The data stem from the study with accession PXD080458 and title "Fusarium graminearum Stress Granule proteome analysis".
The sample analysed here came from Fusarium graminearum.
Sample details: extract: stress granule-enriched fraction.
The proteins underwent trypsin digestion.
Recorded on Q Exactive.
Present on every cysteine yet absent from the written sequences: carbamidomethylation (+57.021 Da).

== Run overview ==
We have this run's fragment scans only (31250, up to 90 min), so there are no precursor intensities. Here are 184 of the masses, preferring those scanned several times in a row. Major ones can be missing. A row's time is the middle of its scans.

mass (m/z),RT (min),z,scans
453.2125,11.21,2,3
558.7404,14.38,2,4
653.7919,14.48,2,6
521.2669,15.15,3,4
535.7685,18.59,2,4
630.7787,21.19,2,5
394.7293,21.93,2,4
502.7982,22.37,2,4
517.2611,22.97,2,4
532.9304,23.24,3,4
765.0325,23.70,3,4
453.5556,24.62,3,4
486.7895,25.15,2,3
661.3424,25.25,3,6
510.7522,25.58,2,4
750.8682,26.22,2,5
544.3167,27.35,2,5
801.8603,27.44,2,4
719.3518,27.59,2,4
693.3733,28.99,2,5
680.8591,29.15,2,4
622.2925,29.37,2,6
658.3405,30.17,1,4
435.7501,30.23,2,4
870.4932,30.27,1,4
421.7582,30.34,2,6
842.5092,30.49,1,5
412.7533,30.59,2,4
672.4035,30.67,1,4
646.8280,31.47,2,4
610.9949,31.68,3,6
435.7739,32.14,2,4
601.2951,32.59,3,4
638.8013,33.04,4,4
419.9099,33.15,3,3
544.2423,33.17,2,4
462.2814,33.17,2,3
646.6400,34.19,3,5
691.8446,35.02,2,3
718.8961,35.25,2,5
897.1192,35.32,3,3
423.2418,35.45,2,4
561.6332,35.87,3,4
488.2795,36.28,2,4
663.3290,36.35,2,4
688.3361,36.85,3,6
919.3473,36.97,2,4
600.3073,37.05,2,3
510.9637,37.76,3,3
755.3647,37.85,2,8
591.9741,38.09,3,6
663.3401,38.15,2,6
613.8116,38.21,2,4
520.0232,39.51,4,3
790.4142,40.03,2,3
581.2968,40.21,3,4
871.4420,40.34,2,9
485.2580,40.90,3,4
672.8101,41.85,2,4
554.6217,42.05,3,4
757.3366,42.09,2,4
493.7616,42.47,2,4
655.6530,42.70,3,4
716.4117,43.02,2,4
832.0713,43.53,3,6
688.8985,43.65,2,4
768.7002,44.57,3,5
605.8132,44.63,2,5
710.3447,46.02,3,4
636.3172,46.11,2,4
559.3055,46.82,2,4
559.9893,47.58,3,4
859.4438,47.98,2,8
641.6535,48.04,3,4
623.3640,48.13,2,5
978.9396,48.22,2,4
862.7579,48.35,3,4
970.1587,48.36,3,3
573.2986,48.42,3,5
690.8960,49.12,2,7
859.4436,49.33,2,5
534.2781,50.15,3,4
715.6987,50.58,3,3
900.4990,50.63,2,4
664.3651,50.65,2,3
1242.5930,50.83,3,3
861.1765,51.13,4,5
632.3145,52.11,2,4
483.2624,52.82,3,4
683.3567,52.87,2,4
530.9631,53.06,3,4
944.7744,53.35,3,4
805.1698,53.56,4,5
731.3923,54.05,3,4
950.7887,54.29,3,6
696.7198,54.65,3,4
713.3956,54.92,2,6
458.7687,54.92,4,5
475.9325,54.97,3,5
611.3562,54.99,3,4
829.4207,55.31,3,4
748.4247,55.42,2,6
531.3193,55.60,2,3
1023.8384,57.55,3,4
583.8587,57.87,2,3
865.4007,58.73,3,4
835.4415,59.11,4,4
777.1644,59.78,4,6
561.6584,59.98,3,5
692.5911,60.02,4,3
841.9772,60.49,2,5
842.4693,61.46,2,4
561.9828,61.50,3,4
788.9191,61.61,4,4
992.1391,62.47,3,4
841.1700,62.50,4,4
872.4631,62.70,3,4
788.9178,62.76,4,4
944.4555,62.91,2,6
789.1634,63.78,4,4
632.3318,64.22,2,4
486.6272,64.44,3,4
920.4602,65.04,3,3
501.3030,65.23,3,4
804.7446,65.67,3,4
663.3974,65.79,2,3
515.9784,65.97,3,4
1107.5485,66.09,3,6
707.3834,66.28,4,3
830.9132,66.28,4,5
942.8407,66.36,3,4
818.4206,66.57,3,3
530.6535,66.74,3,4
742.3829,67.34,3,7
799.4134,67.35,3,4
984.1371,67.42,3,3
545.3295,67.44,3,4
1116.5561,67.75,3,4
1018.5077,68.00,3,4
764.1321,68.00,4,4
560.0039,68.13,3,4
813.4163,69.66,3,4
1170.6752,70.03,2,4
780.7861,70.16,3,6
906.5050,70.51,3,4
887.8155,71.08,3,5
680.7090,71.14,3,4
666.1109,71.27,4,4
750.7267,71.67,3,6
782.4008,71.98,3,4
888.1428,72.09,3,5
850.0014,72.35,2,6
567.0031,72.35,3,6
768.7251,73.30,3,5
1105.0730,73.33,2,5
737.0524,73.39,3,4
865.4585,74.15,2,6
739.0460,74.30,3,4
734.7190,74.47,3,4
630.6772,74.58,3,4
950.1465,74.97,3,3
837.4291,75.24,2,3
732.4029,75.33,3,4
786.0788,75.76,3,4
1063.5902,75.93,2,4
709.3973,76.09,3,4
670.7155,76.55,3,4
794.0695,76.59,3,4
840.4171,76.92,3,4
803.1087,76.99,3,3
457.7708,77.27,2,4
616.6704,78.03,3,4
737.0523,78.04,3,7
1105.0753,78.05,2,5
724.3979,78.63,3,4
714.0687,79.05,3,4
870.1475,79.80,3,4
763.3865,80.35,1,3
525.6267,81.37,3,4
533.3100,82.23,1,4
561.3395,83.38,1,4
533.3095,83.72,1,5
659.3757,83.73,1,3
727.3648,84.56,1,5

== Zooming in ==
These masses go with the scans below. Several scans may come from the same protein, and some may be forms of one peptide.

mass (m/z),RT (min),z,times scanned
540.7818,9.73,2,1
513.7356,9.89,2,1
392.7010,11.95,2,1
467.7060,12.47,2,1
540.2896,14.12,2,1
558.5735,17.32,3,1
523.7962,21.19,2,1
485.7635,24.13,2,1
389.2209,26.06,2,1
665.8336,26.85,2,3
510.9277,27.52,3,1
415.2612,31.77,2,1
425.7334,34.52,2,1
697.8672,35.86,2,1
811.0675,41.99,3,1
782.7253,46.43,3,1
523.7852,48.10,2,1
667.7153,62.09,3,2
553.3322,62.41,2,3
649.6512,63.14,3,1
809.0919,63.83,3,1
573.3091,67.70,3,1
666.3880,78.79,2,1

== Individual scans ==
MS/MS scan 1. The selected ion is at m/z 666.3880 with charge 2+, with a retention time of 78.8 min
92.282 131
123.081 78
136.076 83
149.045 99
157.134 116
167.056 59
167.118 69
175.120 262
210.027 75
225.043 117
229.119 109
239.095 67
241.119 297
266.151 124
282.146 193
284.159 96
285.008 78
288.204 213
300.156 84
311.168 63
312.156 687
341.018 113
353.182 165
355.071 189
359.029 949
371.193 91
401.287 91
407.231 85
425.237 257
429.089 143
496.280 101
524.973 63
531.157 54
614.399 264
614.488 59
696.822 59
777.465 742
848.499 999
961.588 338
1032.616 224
Call: VEAFLLQAATLR (prob. 45%)
Protein: DEAD/DEAH box helicase (MDCFG202_LOCUS193548, A0A9N8NIZ1, Gibberella zeae), if the peptide is right
Assigned peaks:
175.120  y1
288.204  y2
1032.616  y9
229.119  b2
300.156  b3
282.146  b3-H2O

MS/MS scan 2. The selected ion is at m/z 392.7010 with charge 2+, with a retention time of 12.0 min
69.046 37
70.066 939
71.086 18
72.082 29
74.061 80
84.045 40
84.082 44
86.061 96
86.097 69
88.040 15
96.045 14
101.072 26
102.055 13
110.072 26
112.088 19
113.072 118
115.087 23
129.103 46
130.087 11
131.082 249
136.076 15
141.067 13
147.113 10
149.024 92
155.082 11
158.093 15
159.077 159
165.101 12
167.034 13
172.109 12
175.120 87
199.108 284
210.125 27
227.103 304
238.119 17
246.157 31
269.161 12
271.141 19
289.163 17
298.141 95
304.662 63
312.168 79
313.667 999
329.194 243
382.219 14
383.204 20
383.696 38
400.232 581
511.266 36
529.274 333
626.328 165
Call: GTPEAPGR (prob. 99%)
Protein: glutathione-specific gamma-glutamylcyclotransferase (FUG_LOCUS431819, A0A4V6J9L6, Gibberella zeae)
Assigned peaks:
175.120  y1
329.194  y3
400.232  y4
529.274  y5
626.328  y6
313.667  y6²⁺
159.077  b2
158.093  y1-NH3
312.168  y3-NH3
382.219  y4-H2O
383.204  y4-NH3
511.266  y5-H2O
304.662  y6-H2O²⁺
141.067  b2-H2O
238.119  b3-H2O
131.082  a2
383.696  prec-H2O²⁺
155.082  internal PG
199.108  internal TP
227.103  internal PE
298.141  internal PEA
70.066  imm(P)
74.061  imm(T)
84.045  imm(E-H2O)
102.055  imm(E)
112.088  imm(R-NH3)

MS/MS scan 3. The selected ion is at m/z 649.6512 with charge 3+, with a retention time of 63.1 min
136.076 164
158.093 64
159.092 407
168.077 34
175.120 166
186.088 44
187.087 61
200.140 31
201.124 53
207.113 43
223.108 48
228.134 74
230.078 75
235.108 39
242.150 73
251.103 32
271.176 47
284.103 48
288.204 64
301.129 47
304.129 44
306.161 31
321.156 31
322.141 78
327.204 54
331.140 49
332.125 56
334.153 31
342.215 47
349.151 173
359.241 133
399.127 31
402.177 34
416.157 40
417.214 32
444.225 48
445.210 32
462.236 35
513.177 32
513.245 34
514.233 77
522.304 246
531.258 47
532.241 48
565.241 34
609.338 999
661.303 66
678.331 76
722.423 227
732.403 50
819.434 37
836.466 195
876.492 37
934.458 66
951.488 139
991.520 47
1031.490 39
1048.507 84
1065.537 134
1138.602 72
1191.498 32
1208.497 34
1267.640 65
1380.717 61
Call: no confident match

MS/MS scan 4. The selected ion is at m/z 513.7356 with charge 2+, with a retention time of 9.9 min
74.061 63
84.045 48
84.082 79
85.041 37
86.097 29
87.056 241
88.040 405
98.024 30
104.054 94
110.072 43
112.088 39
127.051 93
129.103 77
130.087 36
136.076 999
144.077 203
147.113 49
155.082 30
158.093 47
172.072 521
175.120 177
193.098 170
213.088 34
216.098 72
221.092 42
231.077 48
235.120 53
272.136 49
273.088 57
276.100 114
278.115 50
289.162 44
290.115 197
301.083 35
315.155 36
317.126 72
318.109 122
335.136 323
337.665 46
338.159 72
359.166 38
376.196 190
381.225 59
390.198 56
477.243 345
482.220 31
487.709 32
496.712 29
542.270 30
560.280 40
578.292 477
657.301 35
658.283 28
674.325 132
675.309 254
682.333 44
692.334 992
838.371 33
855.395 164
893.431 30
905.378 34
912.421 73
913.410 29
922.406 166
Call: NGYNTTSNR (prob. 99%)
Protein: Chromosome 2, complete genome (FG04149.1, I1RJW6, Gibberella zeae)
Assigned peaks:
175.120  y1
289.162  y2
376.196  y3
477.243  y4
578.292  y5
692.334  y6
855.395  y7
912.421  y8
172.072  b2
335.136  b3
158.093  y1-NH3
272.136  y2-NH3
359.166  y3-NH3
560.280  y5-H2O
674.325  y6-H2O
675.309  y6-NH3
337.665  y6-H2O²⁺
338.159  y6-NH3²⁺
838.371  y7-NH3
317.126  b3-H2O
318.109  b3-NH3
87.056  a1
144.077  a2
193.098  internal GY-CO
216.098  internal NT
221.092  internal GY
278.115  internal YN
74.061  imm(T)
112.088  imm(R-NH3)
136.076  imm(Y)

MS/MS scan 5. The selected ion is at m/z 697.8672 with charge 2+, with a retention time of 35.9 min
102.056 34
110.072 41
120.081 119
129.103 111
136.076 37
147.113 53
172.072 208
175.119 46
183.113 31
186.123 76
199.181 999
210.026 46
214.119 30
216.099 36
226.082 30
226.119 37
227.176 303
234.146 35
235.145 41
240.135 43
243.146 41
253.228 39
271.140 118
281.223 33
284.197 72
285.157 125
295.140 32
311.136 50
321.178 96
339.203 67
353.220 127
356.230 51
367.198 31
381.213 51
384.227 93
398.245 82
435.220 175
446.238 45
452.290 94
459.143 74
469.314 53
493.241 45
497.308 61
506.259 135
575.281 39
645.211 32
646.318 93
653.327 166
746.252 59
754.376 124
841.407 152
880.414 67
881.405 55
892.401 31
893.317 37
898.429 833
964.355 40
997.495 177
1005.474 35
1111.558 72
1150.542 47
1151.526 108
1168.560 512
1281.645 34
Call: LIGNVGSTFANSSK (prob. 99%)
Protein: Rho-GTPase-activating protein 8 (FUG_LOCUS343184, A0A2H3HU55, Gibberella zeae)
Assigned peaks:
147.113  y1
234.146  y2
321.178  y3
435.220  y4
506.259  y5
653.327  y6
754.376  y7
841.407  y8
898.429  y9
997.495  y10
1168.560  y12
1281.645  y13
227.176  b2
284.197  b3
398.245  b4
497.308  b5
129.103  y1-H2O
880.414  y9-H2O
881.405  y9-NH3
1150.542  y12-H2O
1151.526  y12-NH3
381.213  b4-NH3
199.181  a2
469.314  a5
172.072  internal GN
186.123  internal NV-CO
214.119  internal NV
271.140  internal GNV
285.157  internal IGN
384.227  internal IGNV
120.081  imm(F)

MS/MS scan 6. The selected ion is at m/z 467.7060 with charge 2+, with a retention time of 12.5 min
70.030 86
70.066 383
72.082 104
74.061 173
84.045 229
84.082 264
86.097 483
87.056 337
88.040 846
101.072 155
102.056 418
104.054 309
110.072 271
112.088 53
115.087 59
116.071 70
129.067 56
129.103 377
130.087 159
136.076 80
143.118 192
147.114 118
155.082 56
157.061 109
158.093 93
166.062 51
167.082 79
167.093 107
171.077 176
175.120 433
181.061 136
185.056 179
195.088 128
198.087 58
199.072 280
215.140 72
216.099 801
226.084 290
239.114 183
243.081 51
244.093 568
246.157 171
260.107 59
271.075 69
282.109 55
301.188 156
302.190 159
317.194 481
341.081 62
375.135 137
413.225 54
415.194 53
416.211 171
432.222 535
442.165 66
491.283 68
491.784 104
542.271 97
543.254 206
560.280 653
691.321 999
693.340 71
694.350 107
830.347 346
Call: NEMQDAAR (prob. 99%)
Protein: Rho-GTPase-activating protein 8 (FUG_LOCUS343184, A0A2H3HU55, Gibberella zeae)
Assigned peaks:
175.120  y1
246.157  y2
317.194  y3
432.222  y4
560.280  y5
691.321  y6
244.093  b2
375.135  b3
158.093  y1-NH3
415.194  y4-NH3
542.271  y5-H2O
543.254  y5-NH3
226.084  b2-H2O
87.056  a1
216.099  a2
260.107  internal MQ
84.045  imm(E-H2O)
88.040  imm(D)
101.072  imm(Q)
102.056  imm(E)
104.054  imm(M)
112.088  imm(R-NH3)

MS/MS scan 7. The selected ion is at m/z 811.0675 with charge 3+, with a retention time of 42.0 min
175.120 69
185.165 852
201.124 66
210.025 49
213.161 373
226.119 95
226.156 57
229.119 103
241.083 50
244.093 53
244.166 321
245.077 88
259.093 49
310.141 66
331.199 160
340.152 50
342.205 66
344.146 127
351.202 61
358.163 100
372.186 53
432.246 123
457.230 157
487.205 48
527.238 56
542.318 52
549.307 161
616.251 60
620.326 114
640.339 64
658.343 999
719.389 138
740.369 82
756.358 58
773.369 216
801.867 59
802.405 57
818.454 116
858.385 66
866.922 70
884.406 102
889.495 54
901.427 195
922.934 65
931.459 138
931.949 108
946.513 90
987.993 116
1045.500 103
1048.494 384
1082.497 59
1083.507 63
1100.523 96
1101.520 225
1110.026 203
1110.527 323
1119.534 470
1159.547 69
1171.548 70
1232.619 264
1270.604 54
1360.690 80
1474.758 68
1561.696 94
Call: LVEDLEEENKLAFQDPETSPK (prob. 99%)
Protein: Rho-GTPase-activating protein 8 (FUG_LOCUS343184, A0A2H3HU55, Gibberella zeae)
Assigned peaks:
244.166  y2
331.199  y3
432.246  y4
658.343  y6
773.369  y7
901.427  y8
1048.494  y9
1119.534  y10
1232.619  y11
1474.758  y13
802.405  y14²⁺
866.922  y15²⁺
987.993  y17²⁺
1045.500  y18²⁺
1110.026  y19²⁺
1159.547  y20²⁺
213.161  b2
342.205  b3
457.230  b4
226.156  y2-H2O
640.339  y6-H2O
884.406  y8-NH3
1101.520  y10-H2O
922.934  y16-NH3²⁺
185.165  a2
201.124  internal VE-CO
229.119  internal VE
241.083  internal EE-H2O
244.093  internal EN
245.077  internal ED
259.093  internal EE
340.152  internal EDL-H2O
344.146  internal VED
358.163  internal EDL
372.186  internal ENK
487.205  internal EDLE
1110.527  y19²⁺+i

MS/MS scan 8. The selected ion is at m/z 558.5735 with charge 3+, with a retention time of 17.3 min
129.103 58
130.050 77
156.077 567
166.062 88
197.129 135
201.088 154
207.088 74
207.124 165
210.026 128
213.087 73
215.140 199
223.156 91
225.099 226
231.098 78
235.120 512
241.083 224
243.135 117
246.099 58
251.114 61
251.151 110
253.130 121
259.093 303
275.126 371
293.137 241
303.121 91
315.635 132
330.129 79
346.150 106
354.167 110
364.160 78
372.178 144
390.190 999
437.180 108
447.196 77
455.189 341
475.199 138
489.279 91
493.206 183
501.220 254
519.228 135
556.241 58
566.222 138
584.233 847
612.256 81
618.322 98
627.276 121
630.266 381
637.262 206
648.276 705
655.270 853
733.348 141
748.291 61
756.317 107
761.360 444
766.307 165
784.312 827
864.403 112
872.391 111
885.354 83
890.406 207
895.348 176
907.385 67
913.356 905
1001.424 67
Call: HSTEEAEEIEEPHH (prob. 99%)
Protein: glutathione-specific gamma-glutamylcyclotransferase (FUG_LOCUS431819, A0A4V6J9L6, Gibberella zeae)
Assigned peaks:
156.077  y1
293.137  y2
390.190  y3
519.228  y4
648.276  y5
761.360  y6
890.406  y7
225.099  b2
455.189  b4
584.233  b5
655.270  b6
784.312  b7
913.356  b8
275.126  y2-H2O
501.220  y4-H2O
251.114  y4-H2O²⁺
630.266  y5-H2O
315.635  y5-H2O²⁺
372.178  y6-H2O²⁺
872.391  y7-H2O
207.088  b2-H2O
437.180  b4-H2O
566.222  b5-H2O
637.262  b6-H2O
766.307  b7-H2O
895.348  b8-H2O
556.241  a5
627.276  a6
756.317  a7
201.088  internal EA
207.124  internal PH-CO
213.087  internal TE-H2O
215.140  internal EI-CO
231.098  internal TE
235.120  internal PH
241.083  internal EE-H2O
243.135  internal EI
259.093  internal EE
330.129  internal EEA
346.150  internal EPH-H2O
364.160  internal EPH
493.206  internal EEPH

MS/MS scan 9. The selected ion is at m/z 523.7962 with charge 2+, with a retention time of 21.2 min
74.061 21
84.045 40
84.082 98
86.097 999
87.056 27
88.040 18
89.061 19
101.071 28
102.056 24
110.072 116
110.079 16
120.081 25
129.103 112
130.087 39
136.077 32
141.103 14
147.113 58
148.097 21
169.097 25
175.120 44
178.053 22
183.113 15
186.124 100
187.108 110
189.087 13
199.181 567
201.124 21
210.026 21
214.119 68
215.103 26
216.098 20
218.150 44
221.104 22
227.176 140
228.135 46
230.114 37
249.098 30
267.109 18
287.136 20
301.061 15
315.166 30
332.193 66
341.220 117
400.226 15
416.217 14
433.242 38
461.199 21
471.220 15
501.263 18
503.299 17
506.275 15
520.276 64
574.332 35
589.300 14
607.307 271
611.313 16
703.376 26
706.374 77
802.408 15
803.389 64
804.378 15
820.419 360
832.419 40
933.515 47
Call: IINVSSTNAK (prob. 99%)
Protein: FAD-binding domain-containing protein (MDCFG202_LOCUS259779, A0A9N8WQM8, Gibberella zeae)
Assigned peaks:
147.113  y1
218.150  y2
332.193  y3
433.242  y4
520.276  y5
607.307  y6
706.374  y7
820.419  y8
227.176  b2
341.220  b3
129.103  y1-H2O
130.087  y1-NH3
201.124  y2-NH3
315.166  y3-NH3
416.217  y4-NH3
589.300  y6-H2O
802.408  y8-H2O
803.389  y8-NH3
199.181  a2
169.097  internal VS-H2O
186.124  internal NV-CO
187.108  internal VS
189.087  internal ST
214.119  internal NV
216.098  internal TN
228.135  internal IN
287.136  internal TNA
74.061  imm(T)
84.082  imm(K-NH3)
86.097  imm(L/I)
87.056  imm(N)
Likely also present: DVEEASLQR/2 at m/z 523.76, with y1 175.120, b2 215.103, y4 503.299, y5 574.332, y6 703.376, y7 832.419

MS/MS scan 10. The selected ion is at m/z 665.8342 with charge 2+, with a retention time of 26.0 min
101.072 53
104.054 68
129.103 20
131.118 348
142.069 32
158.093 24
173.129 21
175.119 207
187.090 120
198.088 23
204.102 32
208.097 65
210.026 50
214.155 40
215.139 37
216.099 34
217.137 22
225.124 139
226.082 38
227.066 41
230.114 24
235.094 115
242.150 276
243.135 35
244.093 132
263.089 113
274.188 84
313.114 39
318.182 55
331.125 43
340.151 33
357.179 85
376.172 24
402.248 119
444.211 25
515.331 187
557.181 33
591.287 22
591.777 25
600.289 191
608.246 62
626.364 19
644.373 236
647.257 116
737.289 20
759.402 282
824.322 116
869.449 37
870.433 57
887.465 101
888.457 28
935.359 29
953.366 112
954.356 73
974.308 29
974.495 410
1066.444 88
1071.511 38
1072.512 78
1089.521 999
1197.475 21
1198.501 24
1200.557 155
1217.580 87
Call: IQDSQDELQVR (prob. 99%)
Protein: Rho-GTPase-activating protein 8 (FUG_LOCUS343184, A0A2H3HU55, Gibberella zeae)
Assigned peaks:
175.119  y1
274.188  y2
402.248  y3
515.331  y4
644.373  y5
759.402  y6
887.465  y7
974.495  y8
1089.521  y9
1217.580  y10
242.150  b2
357.179  b3
444.211  b4
158.093  y1-NH3
626.364  y5-H2O
869.449  y7-H2O
870.433  y7-NH3
1071.511  y9-H2O
1200.557  y10-NH3
600.289  y10-H2O²⁺
225.124  b2-NH3
340.151  b3-NH3
214.155  a2
198.088  internal SQ-H2O
215.139  internal EL-CO
216.099  internal SQ
243.135  internal EL
244.093  internal QD
313.114  internal QDS-H2O
331.125  internal QDS
101.072  imm(Q)
Likely also present: MMLESEGCTDR/2 at m/z 664.77, with b2 263.089, b3 376.172, y5 608.246, y6 737.289, y7 824.322, y8 953.366, y9 1066.444

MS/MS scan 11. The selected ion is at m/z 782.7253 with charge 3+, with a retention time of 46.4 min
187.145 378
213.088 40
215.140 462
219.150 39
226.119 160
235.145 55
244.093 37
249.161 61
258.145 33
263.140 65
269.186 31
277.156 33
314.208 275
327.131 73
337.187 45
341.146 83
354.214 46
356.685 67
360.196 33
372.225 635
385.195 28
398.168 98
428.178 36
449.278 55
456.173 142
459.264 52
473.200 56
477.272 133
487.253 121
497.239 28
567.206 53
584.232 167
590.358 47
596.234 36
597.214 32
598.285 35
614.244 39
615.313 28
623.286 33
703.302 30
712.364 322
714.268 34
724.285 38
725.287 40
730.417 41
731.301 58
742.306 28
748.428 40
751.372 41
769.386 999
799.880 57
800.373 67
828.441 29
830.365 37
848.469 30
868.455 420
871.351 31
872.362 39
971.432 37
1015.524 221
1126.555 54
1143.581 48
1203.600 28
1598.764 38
Call: TLVYIGTPDNEQFVGPQDPQK (prob. 99%)
Protein: glutathione-specific gamma-glutamylcyclotransferase (FUG_LOCUS431819, A0A4V6J9L6, Gibberella zeae)
Assigned peaks:
372.225  y3
487.253  y4
615.313  y5
712.364  y6
356.685  y6²⁺
769.386  y7
385.195  y7²⁺
868.455  y8
1015.524  y9
1143.581  y10
799.880  y14²⁺
215.140  b2
314.208  b3
477.272  b4
590.358  b5
748.428  b7
1203.600  b11
258.145  y2-NH3
354.214  y3-H2O
598.285  y5-NH3
751.372  y7-H2O
1126.555  y10-NH3
459.264  b4-H2O
730.417  b7-H2O
187.145  a2
449.278  a4
213.088  internal PD
226.119  internal PQ
235.145  internal VY-CO
244.093  internal NE
249.161  internal YI-CO
263.140  internal VY
277.156  internal YI
327.131  internal PDN
341.146  internal PQD
398.168  internal GPQD
428.178  internal TPDN
456.173  internal PDNE
584.232  internal PDNEQ
731.301  internal PDNEQF

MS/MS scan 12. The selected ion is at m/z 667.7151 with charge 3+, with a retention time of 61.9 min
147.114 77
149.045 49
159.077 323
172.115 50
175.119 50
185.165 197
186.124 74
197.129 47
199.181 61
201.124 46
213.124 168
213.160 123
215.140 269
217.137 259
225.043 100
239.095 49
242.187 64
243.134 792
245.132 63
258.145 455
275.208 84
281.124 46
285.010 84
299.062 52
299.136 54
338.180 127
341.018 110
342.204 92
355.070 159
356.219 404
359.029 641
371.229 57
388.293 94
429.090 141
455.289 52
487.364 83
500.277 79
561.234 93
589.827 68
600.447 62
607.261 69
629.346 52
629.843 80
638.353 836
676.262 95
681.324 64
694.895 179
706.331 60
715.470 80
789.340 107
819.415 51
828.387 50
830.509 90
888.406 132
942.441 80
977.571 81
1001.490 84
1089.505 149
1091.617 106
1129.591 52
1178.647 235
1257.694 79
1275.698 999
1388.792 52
Call: no peptide assigned

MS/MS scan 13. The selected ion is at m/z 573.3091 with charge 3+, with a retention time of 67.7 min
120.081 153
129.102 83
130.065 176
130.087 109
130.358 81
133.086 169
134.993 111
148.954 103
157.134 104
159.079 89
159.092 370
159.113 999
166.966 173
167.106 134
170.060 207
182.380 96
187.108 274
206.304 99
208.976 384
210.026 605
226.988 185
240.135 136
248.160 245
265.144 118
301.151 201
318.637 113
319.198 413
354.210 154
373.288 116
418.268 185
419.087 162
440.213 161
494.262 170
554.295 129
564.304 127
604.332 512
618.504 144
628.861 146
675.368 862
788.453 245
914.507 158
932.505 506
Call: SVWTQALGSLADAVATK (prob. 99%)
Protein: ZW10 C-terminal helical domain-containing protein (MDCFG202_LOCUS31841, A0A9N8R7N5, Gibberella zeae)
Assigned peaks:
248.160  y2
319.198  y3
418.268  y4
604.332  y6
675.368  y7
788.453  y8
932.505  y10
187.108  b2
129.102  y1-H2O
130.087  y1-NH3
159.113  a2
301.151  internal TQA
159.092  imm(W)

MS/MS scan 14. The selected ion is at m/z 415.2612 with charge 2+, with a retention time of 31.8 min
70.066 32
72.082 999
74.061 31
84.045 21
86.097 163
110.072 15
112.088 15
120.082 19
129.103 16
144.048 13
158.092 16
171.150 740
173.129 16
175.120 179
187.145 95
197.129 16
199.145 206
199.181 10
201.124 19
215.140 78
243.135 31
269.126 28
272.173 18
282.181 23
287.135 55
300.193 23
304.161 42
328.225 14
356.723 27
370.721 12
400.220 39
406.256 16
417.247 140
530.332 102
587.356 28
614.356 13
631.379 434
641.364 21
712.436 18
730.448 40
Call: VVTLIER (prob. 98%)
Protein: glutathione-specific gamma-glutamylcyclotransferase (FUG_LOCUS431819, A0A4V6J9L6, Gibberella zeae)
Assigned peaks:
175.120  y1
304.161  y2
417.247  y3
530.332  y4
631.379  y5
730.448  y6
199.145  b2
300.193  b3
158.092  y1-NH3
287.135  y2-NH3
400.220  y3-NH3
614.356  y5-NH3
712.436  y6-H2O
356.723  y6-H2O²⁺
282.181  b3-H2O
171.150  a2
406.256  prec-H2O²⁺
173.129  internal VT-CO
187.145  internal TL-CO
197.129  internal TL-H2O
201.124  internal VT
215.140  internal TL
243.135  internal IE
328.225  internal TLI
72.082  imm(V)
74.061  imm(T)
84.045  imm(E-H2O)
86.097  imm(L/I)
112.088  imm(R-NH3)

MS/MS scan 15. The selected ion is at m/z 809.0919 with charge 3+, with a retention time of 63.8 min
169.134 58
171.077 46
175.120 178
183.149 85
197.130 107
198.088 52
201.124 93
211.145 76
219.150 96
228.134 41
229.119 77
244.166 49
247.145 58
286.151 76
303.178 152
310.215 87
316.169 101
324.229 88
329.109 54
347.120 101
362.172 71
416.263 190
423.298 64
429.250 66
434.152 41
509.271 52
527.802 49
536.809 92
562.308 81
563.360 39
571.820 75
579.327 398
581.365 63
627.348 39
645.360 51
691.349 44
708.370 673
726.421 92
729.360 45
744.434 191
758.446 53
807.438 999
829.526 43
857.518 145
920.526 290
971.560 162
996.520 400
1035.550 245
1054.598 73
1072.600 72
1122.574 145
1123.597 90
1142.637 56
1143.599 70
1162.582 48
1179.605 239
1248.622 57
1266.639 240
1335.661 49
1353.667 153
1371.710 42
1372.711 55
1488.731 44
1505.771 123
Call: VPILGTYLNTSSGSDIVEYLQR (prob. 99%)
Protein: Rho-GTPase-activating protein 8 (FUG_LOCUS343184, A0A2H3HU55, Gibberella zeae)
Assigned peaks:
175.120  y1
303.178  y2
416.263  y3
579.327  y4
708.370  y5
807.438  y6
920.526  y7
1035.550  y8
1122.574  y9
1179.605  y10
1266.639  y11
1353.667  y12
197.130  b2
310.215  b3
423.298  b4
581.365  b6
744.434  b7
857.518  b8
971.560  b9
1072.600  b10
286.151  y2-NH3
691.349  y5-NH3
509.271  y8-H2O²⁺
1162.582  y10-NH3
1248.622  y11-H2O
1335.661  y12-H2O
563.360  b6-H2O
726.421  b7-H2O
1054.598  b10-H2O
1372.711  b14-H2O
1488.731  b15-NH3
169.134  a2
829.526  a8
183.149  internal PI-CO
201.124  internal DI-CO
211.145  internal PI
228.134  internal LN
229.119  internal DI
324.229  internal PIL
347.120  internal SGSD
645.360  internal PILGTY

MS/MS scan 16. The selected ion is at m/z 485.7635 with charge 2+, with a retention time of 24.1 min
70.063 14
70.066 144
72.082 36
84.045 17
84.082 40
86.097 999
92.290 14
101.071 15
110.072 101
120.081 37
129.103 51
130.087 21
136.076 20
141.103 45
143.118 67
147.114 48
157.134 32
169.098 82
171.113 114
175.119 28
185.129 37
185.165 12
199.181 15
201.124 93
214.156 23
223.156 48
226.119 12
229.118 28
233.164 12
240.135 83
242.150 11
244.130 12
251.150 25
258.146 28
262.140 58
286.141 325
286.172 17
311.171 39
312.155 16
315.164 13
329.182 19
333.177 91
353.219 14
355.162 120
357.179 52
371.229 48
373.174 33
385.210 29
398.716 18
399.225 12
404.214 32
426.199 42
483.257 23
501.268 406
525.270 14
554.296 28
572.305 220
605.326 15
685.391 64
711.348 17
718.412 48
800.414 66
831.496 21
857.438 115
Call: LGDIAPAADK (prob. 99%)
Protein: Rho-GTPase-activating protein 8 (FUG_LOCUS343184, A0A2H3HU55, Gibberella zeae)
Assigned peaks:
147.114  y1
262.140  y2
333.177  y3
404.214  y4
501.268  y5
572.305  y6
685.391  y7
800.414  y8
857.438  y9
171.113  b2
286.141  b3
399.225  b4
129.103  y1-H2O
130.087  y1-NH3
244.130  y2-H2O
315.164  y3-H2O
483.257  y5-H2O
554.296  y6-H2O
143.118  a2
258.146  a3
371.229  a4
141.103  internal AP-CO
157.134  internal IA-CO
169.098  internal AP
185.129  internal IA
201.124  internal DI-CO
229.118  internal DI
240.135  internal APA
311.171  internal APAA
353.219  internal IAPA
355.162  internal PAAD
357.179  internal GDIA
70.066  imm(P)
84.082  imm(K-NH3)
86.097  imm(L/I)

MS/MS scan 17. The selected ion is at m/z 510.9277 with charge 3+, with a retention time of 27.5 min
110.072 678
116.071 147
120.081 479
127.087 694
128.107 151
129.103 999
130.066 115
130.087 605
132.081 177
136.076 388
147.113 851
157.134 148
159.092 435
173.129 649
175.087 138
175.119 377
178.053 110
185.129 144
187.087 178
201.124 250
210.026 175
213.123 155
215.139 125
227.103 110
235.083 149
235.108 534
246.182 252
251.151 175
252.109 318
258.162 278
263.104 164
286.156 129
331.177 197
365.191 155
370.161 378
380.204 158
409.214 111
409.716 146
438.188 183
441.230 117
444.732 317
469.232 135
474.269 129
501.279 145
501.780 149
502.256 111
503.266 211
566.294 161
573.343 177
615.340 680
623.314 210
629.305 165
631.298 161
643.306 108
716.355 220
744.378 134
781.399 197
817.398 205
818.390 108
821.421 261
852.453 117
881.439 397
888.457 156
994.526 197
Call: no confident match

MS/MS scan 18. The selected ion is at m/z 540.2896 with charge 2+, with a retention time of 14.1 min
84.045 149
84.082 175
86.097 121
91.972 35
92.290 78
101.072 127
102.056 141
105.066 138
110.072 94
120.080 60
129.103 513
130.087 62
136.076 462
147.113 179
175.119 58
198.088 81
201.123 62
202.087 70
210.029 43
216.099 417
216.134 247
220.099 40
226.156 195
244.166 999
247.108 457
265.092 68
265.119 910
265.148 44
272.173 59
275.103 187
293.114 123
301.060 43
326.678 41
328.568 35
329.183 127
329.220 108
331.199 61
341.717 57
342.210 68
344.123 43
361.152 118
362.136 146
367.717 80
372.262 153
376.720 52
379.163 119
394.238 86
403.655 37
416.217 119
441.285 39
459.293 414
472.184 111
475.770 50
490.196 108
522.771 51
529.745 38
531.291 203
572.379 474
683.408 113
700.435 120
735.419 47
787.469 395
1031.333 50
Call: EYSQISKPK (prob. 99%)
Protein: Chromosome 2, complete genome (FG04149.1, I1RJW6, Gibberella zeae)
Assigned peaks:
147.113  y1
244.166  y2
372.262  y3
459.293  y4
572.379  y5
700.435  y6
787.469  y7
394.238  y7²⁺
475.770  y8²⁺
293.114  b2
129.103  y1-H2O
130.087  y1-NH3
226.156  y2-H2O
441.285  y4-H2O
683.408  y6-NH3
341.717  y6-H2O²⁺
342.210  y6-NH3²⁺
275.103  b2-H2O
362.136  b3-H2O
490.196  b4-H2O
102.056  a1
265.119  a2
531.291  prec-H2O²⁺
198.088  internal SQ-H2O
201.123  internal IS
216.099  internal SQ
216.134  internal SK
329.183  internal SQI
329.220  internal ISK
361.152  internal YSQ-H2O
379.163  internal YSQ
416.217  internal SQIS
84.045  imm(E-H2O)
84.082  imm(K-NH3)
86.097  imm(L/I)
101.072  imm(Q)
136.076  imm(Y)

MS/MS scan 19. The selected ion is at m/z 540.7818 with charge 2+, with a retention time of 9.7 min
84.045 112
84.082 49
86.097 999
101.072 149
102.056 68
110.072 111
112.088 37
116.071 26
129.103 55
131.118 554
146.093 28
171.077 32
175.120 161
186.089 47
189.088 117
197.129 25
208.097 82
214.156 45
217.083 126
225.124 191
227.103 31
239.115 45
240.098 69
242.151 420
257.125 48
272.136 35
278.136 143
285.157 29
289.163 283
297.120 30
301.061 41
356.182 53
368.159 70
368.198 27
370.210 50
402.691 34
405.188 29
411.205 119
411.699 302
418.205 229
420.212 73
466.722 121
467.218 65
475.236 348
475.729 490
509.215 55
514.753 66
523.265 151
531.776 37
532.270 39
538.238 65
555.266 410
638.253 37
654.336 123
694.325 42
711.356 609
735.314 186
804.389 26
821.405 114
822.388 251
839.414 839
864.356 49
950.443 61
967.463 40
Call: LQQGVHENR (prob. 99%)
Protein: Rho-GTPase-activating protein 8 (FUG_LOCUS343184, A0A2H3HU55, Gibberella zeae)
Assigned peaks:
175.120  y1
289.163  y2
418.205  y3
555.266  y4
278.136  y4²⁺
654.336  y5
711.356  y6
356.182  y6²⁺
839.414  y7
420.212  y7²⁺
242.151  b2
370.210  b3
272.136  y2-NH3
538.238  y4-NH3
694.325  y6-NH3
821.405  y7-H2O
822.388  y7-NH3
411.205  y7-H2O²⁺
411.699  y7-NH3²⁺
950.443  y8-NH3
475.236  y8-H2O²⁺
475.729  y8-NH3²⁺
225.124  b2-NH3
214.156  a2
531.776  prec-H2O²⁺
532.270  prec-NH3²⁺
186.089  internal QG
257.125  internal QQ
285.157  internal QGV
84.045  imm(E-H2O)
86.097  imm(L/I)
101.072  imm(Q)
102.056  imm(E)
110.072  imm(H)
112.088  imm(R-NH3)

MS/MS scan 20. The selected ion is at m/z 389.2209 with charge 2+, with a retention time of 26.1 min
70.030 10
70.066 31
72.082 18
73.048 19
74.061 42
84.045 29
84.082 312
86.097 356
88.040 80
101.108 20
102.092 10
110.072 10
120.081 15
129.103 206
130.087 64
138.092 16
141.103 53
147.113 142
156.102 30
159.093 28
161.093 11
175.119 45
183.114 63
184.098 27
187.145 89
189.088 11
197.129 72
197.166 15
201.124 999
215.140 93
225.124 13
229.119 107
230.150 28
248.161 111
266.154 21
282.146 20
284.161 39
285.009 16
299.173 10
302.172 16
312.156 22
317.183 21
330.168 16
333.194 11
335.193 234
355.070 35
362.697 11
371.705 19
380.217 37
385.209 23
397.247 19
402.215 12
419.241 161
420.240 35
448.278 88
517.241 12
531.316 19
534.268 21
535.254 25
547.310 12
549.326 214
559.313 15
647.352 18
Call: DLTLSTK (prob. 80%)
Assigned peaks:
147.113  y1
248.161  y2
335.193  y3
448.278  y4
549.326  y5
229.119  b2
330.168  b3
129.103  y1-H2O
130.087  y1-NH3
230.150  y2-H2O
317.183  y3-H2O
531.316  y5-H2O
312.156  b3-H2O
88.040  a1
201.124  a2
302.172  a3
380.217  prec-H2O²⁺
161.093  internal ST-CO
187.145  internal LT-CO
189.088  internal ST
197.129  internal LT-H2O
215.140  internal LT
74.061  imm(T)
84.082  imm(K-NH3)
86.097  imm(L/I)
101.108  imm(K)

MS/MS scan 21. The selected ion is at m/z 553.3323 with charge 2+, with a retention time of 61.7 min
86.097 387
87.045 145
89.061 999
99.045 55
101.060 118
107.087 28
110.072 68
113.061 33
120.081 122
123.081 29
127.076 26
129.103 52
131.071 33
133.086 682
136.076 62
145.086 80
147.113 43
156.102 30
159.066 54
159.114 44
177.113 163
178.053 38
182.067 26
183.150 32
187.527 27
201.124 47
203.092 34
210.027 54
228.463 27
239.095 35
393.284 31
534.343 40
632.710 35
Call: no reliable match

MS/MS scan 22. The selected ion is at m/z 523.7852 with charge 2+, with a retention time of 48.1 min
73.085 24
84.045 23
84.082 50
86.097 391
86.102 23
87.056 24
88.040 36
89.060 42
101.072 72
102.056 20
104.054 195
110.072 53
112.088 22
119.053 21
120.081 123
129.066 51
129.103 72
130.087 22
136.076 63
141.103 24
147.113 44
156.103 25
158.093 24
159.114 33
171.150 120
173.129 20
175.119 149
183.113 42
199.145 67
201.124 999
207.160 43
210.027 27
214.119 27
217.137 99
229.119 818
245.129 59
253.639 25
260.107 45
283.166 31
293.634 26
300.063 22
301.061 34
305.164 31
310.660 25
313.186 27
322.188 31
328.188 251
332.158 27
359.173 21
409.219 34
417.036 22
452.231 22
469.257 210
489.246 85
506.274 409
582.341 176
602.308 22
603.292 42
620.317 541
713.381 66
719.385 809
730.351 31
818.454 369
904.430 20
Call: DLVVNPFSR (prob. 98%)
Protein: Rho-GTPase-activating protein 8 (FUG_LOCUS343184, A0A2H3HU55, Gibberella zeae)
Assigned peaks:
175.119  y1
409.219  y3
506.274  y4
253.639  y4²⁺
620.317  y5
310.660  y5²⁺
719.385  y6
818.454  y7
229.119  b2
328.188  b3
158.093  y1-NH3
489.246  y4-NH3
602.308  y5-H2O
603.292  y5-NH3
88.040  a1
201.124  a2
171.150  internal VV-CO
199.145  internal VV
214.119  internal VN
245.129  internal PF
313.186  internal VVN
359.173  internal NPF
86.097  imm(L/I)
87.056  imm(N)
112.088  imm(R-NH3)
120.081  imm(F)

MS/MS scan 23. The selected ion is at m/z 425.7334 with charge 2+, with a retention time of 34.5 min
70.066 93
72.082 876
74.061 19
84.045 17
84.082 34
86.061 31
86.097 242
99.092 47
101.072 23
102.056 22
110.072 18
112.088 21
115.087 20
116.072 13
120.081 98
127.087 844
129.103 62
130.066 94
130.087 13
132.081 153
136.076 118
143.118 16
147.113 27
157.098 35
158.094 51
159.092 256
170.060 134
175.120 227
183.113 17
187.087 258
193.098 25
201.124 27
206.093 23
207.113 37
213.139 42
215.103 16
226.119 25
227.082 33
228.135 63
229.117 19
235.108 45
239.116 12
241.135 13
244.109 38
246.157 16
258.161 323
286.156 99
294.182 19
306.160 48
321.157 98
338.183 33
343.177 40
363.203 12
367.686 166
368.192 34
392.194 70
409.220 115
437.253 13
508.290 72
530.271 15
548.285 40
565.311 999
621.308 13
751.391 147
Call: VWGVAYR (prob. 99%)
Protein: glutathione-specific gamma-glutamylcyclotransferase (FUG_LOCUS431819, A0A4V6J9L6, Gibberella zeae)
Assigned peaks:
175.120  y1
338.183  y2
409.220  y3
508.290  y4
565.311  y5
751.391  y6
286.156  b2
343.177  b3
158.094  y1-NH3
321.157  y2-NH3
392.194  y3-NH3
548.285  y5-NH3
367.686  y6-NH3²⁺
258.161  a2
129.103  internal GV-CO
157.098  internal GV
207.113  internal AY-CO
228.135  internal GVA
235.108  internal AY
244.109  internal WG
72.082  imm(V)
112.088  imm(R-NH3)
136.076  imm(Y)
159.092  imm(W)

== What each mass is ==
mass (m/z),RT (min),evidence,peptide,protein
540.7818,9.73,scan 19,LQQGVHENR,Rho-GTPase-activating protein 8 (A0A2H3HU55)
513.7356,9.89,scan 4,NGYNTTSNR,"Chromosome 2, complete genome (I1RJW6)"
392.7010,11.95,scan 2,GTPEAPGR,glutathione-specific gamma-glutamylcyclotransferase (A0A4V6J9L6)
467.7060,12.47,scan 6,NEMQDAAR,Rho-GTPase-activating protein 8 (A0A2H3HU55)
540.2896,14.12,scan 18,EYSQISKPK,"Chromosome 2, complete genome (I1RJW6)"
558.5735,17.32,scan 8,HSTEEAEEIEEPHH,glutathione-specific gamma-glutamylcyclotransferase (A0A4V6J9L6)
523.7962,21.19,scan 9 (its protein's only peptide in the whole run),IINVSSTNAK,FAD-binding domain-containing protein (A0A9N8WQM8) (rests on one peptide)
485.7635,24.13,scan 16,LGDIAPAADK,Rho-GTPase-activating protein 8 (A0A2H3HU55)
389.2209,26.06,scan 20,DLTLSTK (uncertain),-
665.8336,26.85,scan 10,IQDSQDELQVR,Rho-GTPase-activating protein 8 (A0A2H3HU55)
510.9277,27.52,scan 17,unlabelled,-
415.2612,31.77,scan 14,VVTLIER,glutathione-specific gamma-glutamylcyclotransferase (A0A4V6J9L6)
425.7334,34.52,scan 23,VWGVAYR,glutathione-specific gamma-glutamylcyclotransferase (A0A4V6J9L6)
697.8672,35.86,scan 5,LIGNVGSTFANSSK,Rho-GTPase-activating protein 8 (A0A2H3HU55)
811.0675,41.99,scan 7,LVEDLEEENKLAFQDPETSPK,Rho-GTPase-activating protein 8 (A0A2H3HU55)
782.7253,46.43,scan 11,TLVYIGTPDNEQFVGPQDPQK,glutathione-specific gamma-glutamylcyclotransferase (A0A4V6J9L6)
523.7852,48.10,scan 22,DLVVNPFSR,Rho-GTPase-activating protein 8 (A0A2H3HU55)
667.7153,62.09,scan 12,unlabelled,-
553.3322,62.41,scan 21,unlabelled,-
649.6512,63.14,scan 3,unlabelled,-
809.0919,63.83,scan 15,VPILGTYLNTSSGSDIVEYLQR,Rho-GTPase-activating protein 8 (A0A2H3HU55)
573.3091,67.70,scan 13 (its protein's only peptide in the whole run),SVWTQALGSLADAVATK,ZW10 C-terminal helical domain-containing protein (A0A9N8R7N5) (rests on one peptide)
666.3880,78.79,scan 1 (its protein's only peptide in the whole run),VEAFLLQAATLR (only a guess),"DEAD/DEAH box helicase (A0A9N8NIZ1), if the peptide is right (rests on one peptide)"

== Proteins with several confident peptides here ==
- Scans 2, 8, 11, 14 and 23: 5 peptides of glutathione-specific gamma-glutamylcyclotransferase (FUG_LOCUS431819, A0A4V6J9L6, Gibberella zeae). These scans cover residues 70-84, 101-107, 146-166 and 236-249 of its 249 residues.
- Scans 4 and 18: 2 peptides of Chromosome 2, complete genome (FG04149.1, I1RJW6, Gibberella zeae). These scans cover residues 12-20 and 62-70 of its 116 residues.
- Scans 5, 6, 7, 10, 15, 16, 19 and 22: 8 peptides of Rho-GTPase-activating protein 8 (FUG_LOCUS343184, A0A2H3HU55, Gibberella zeae). These scans cover residues 24-32, 52-61, 83-90, 101-109, 118-128, 152-172, 226-247 and 272-285 of its 842 residues.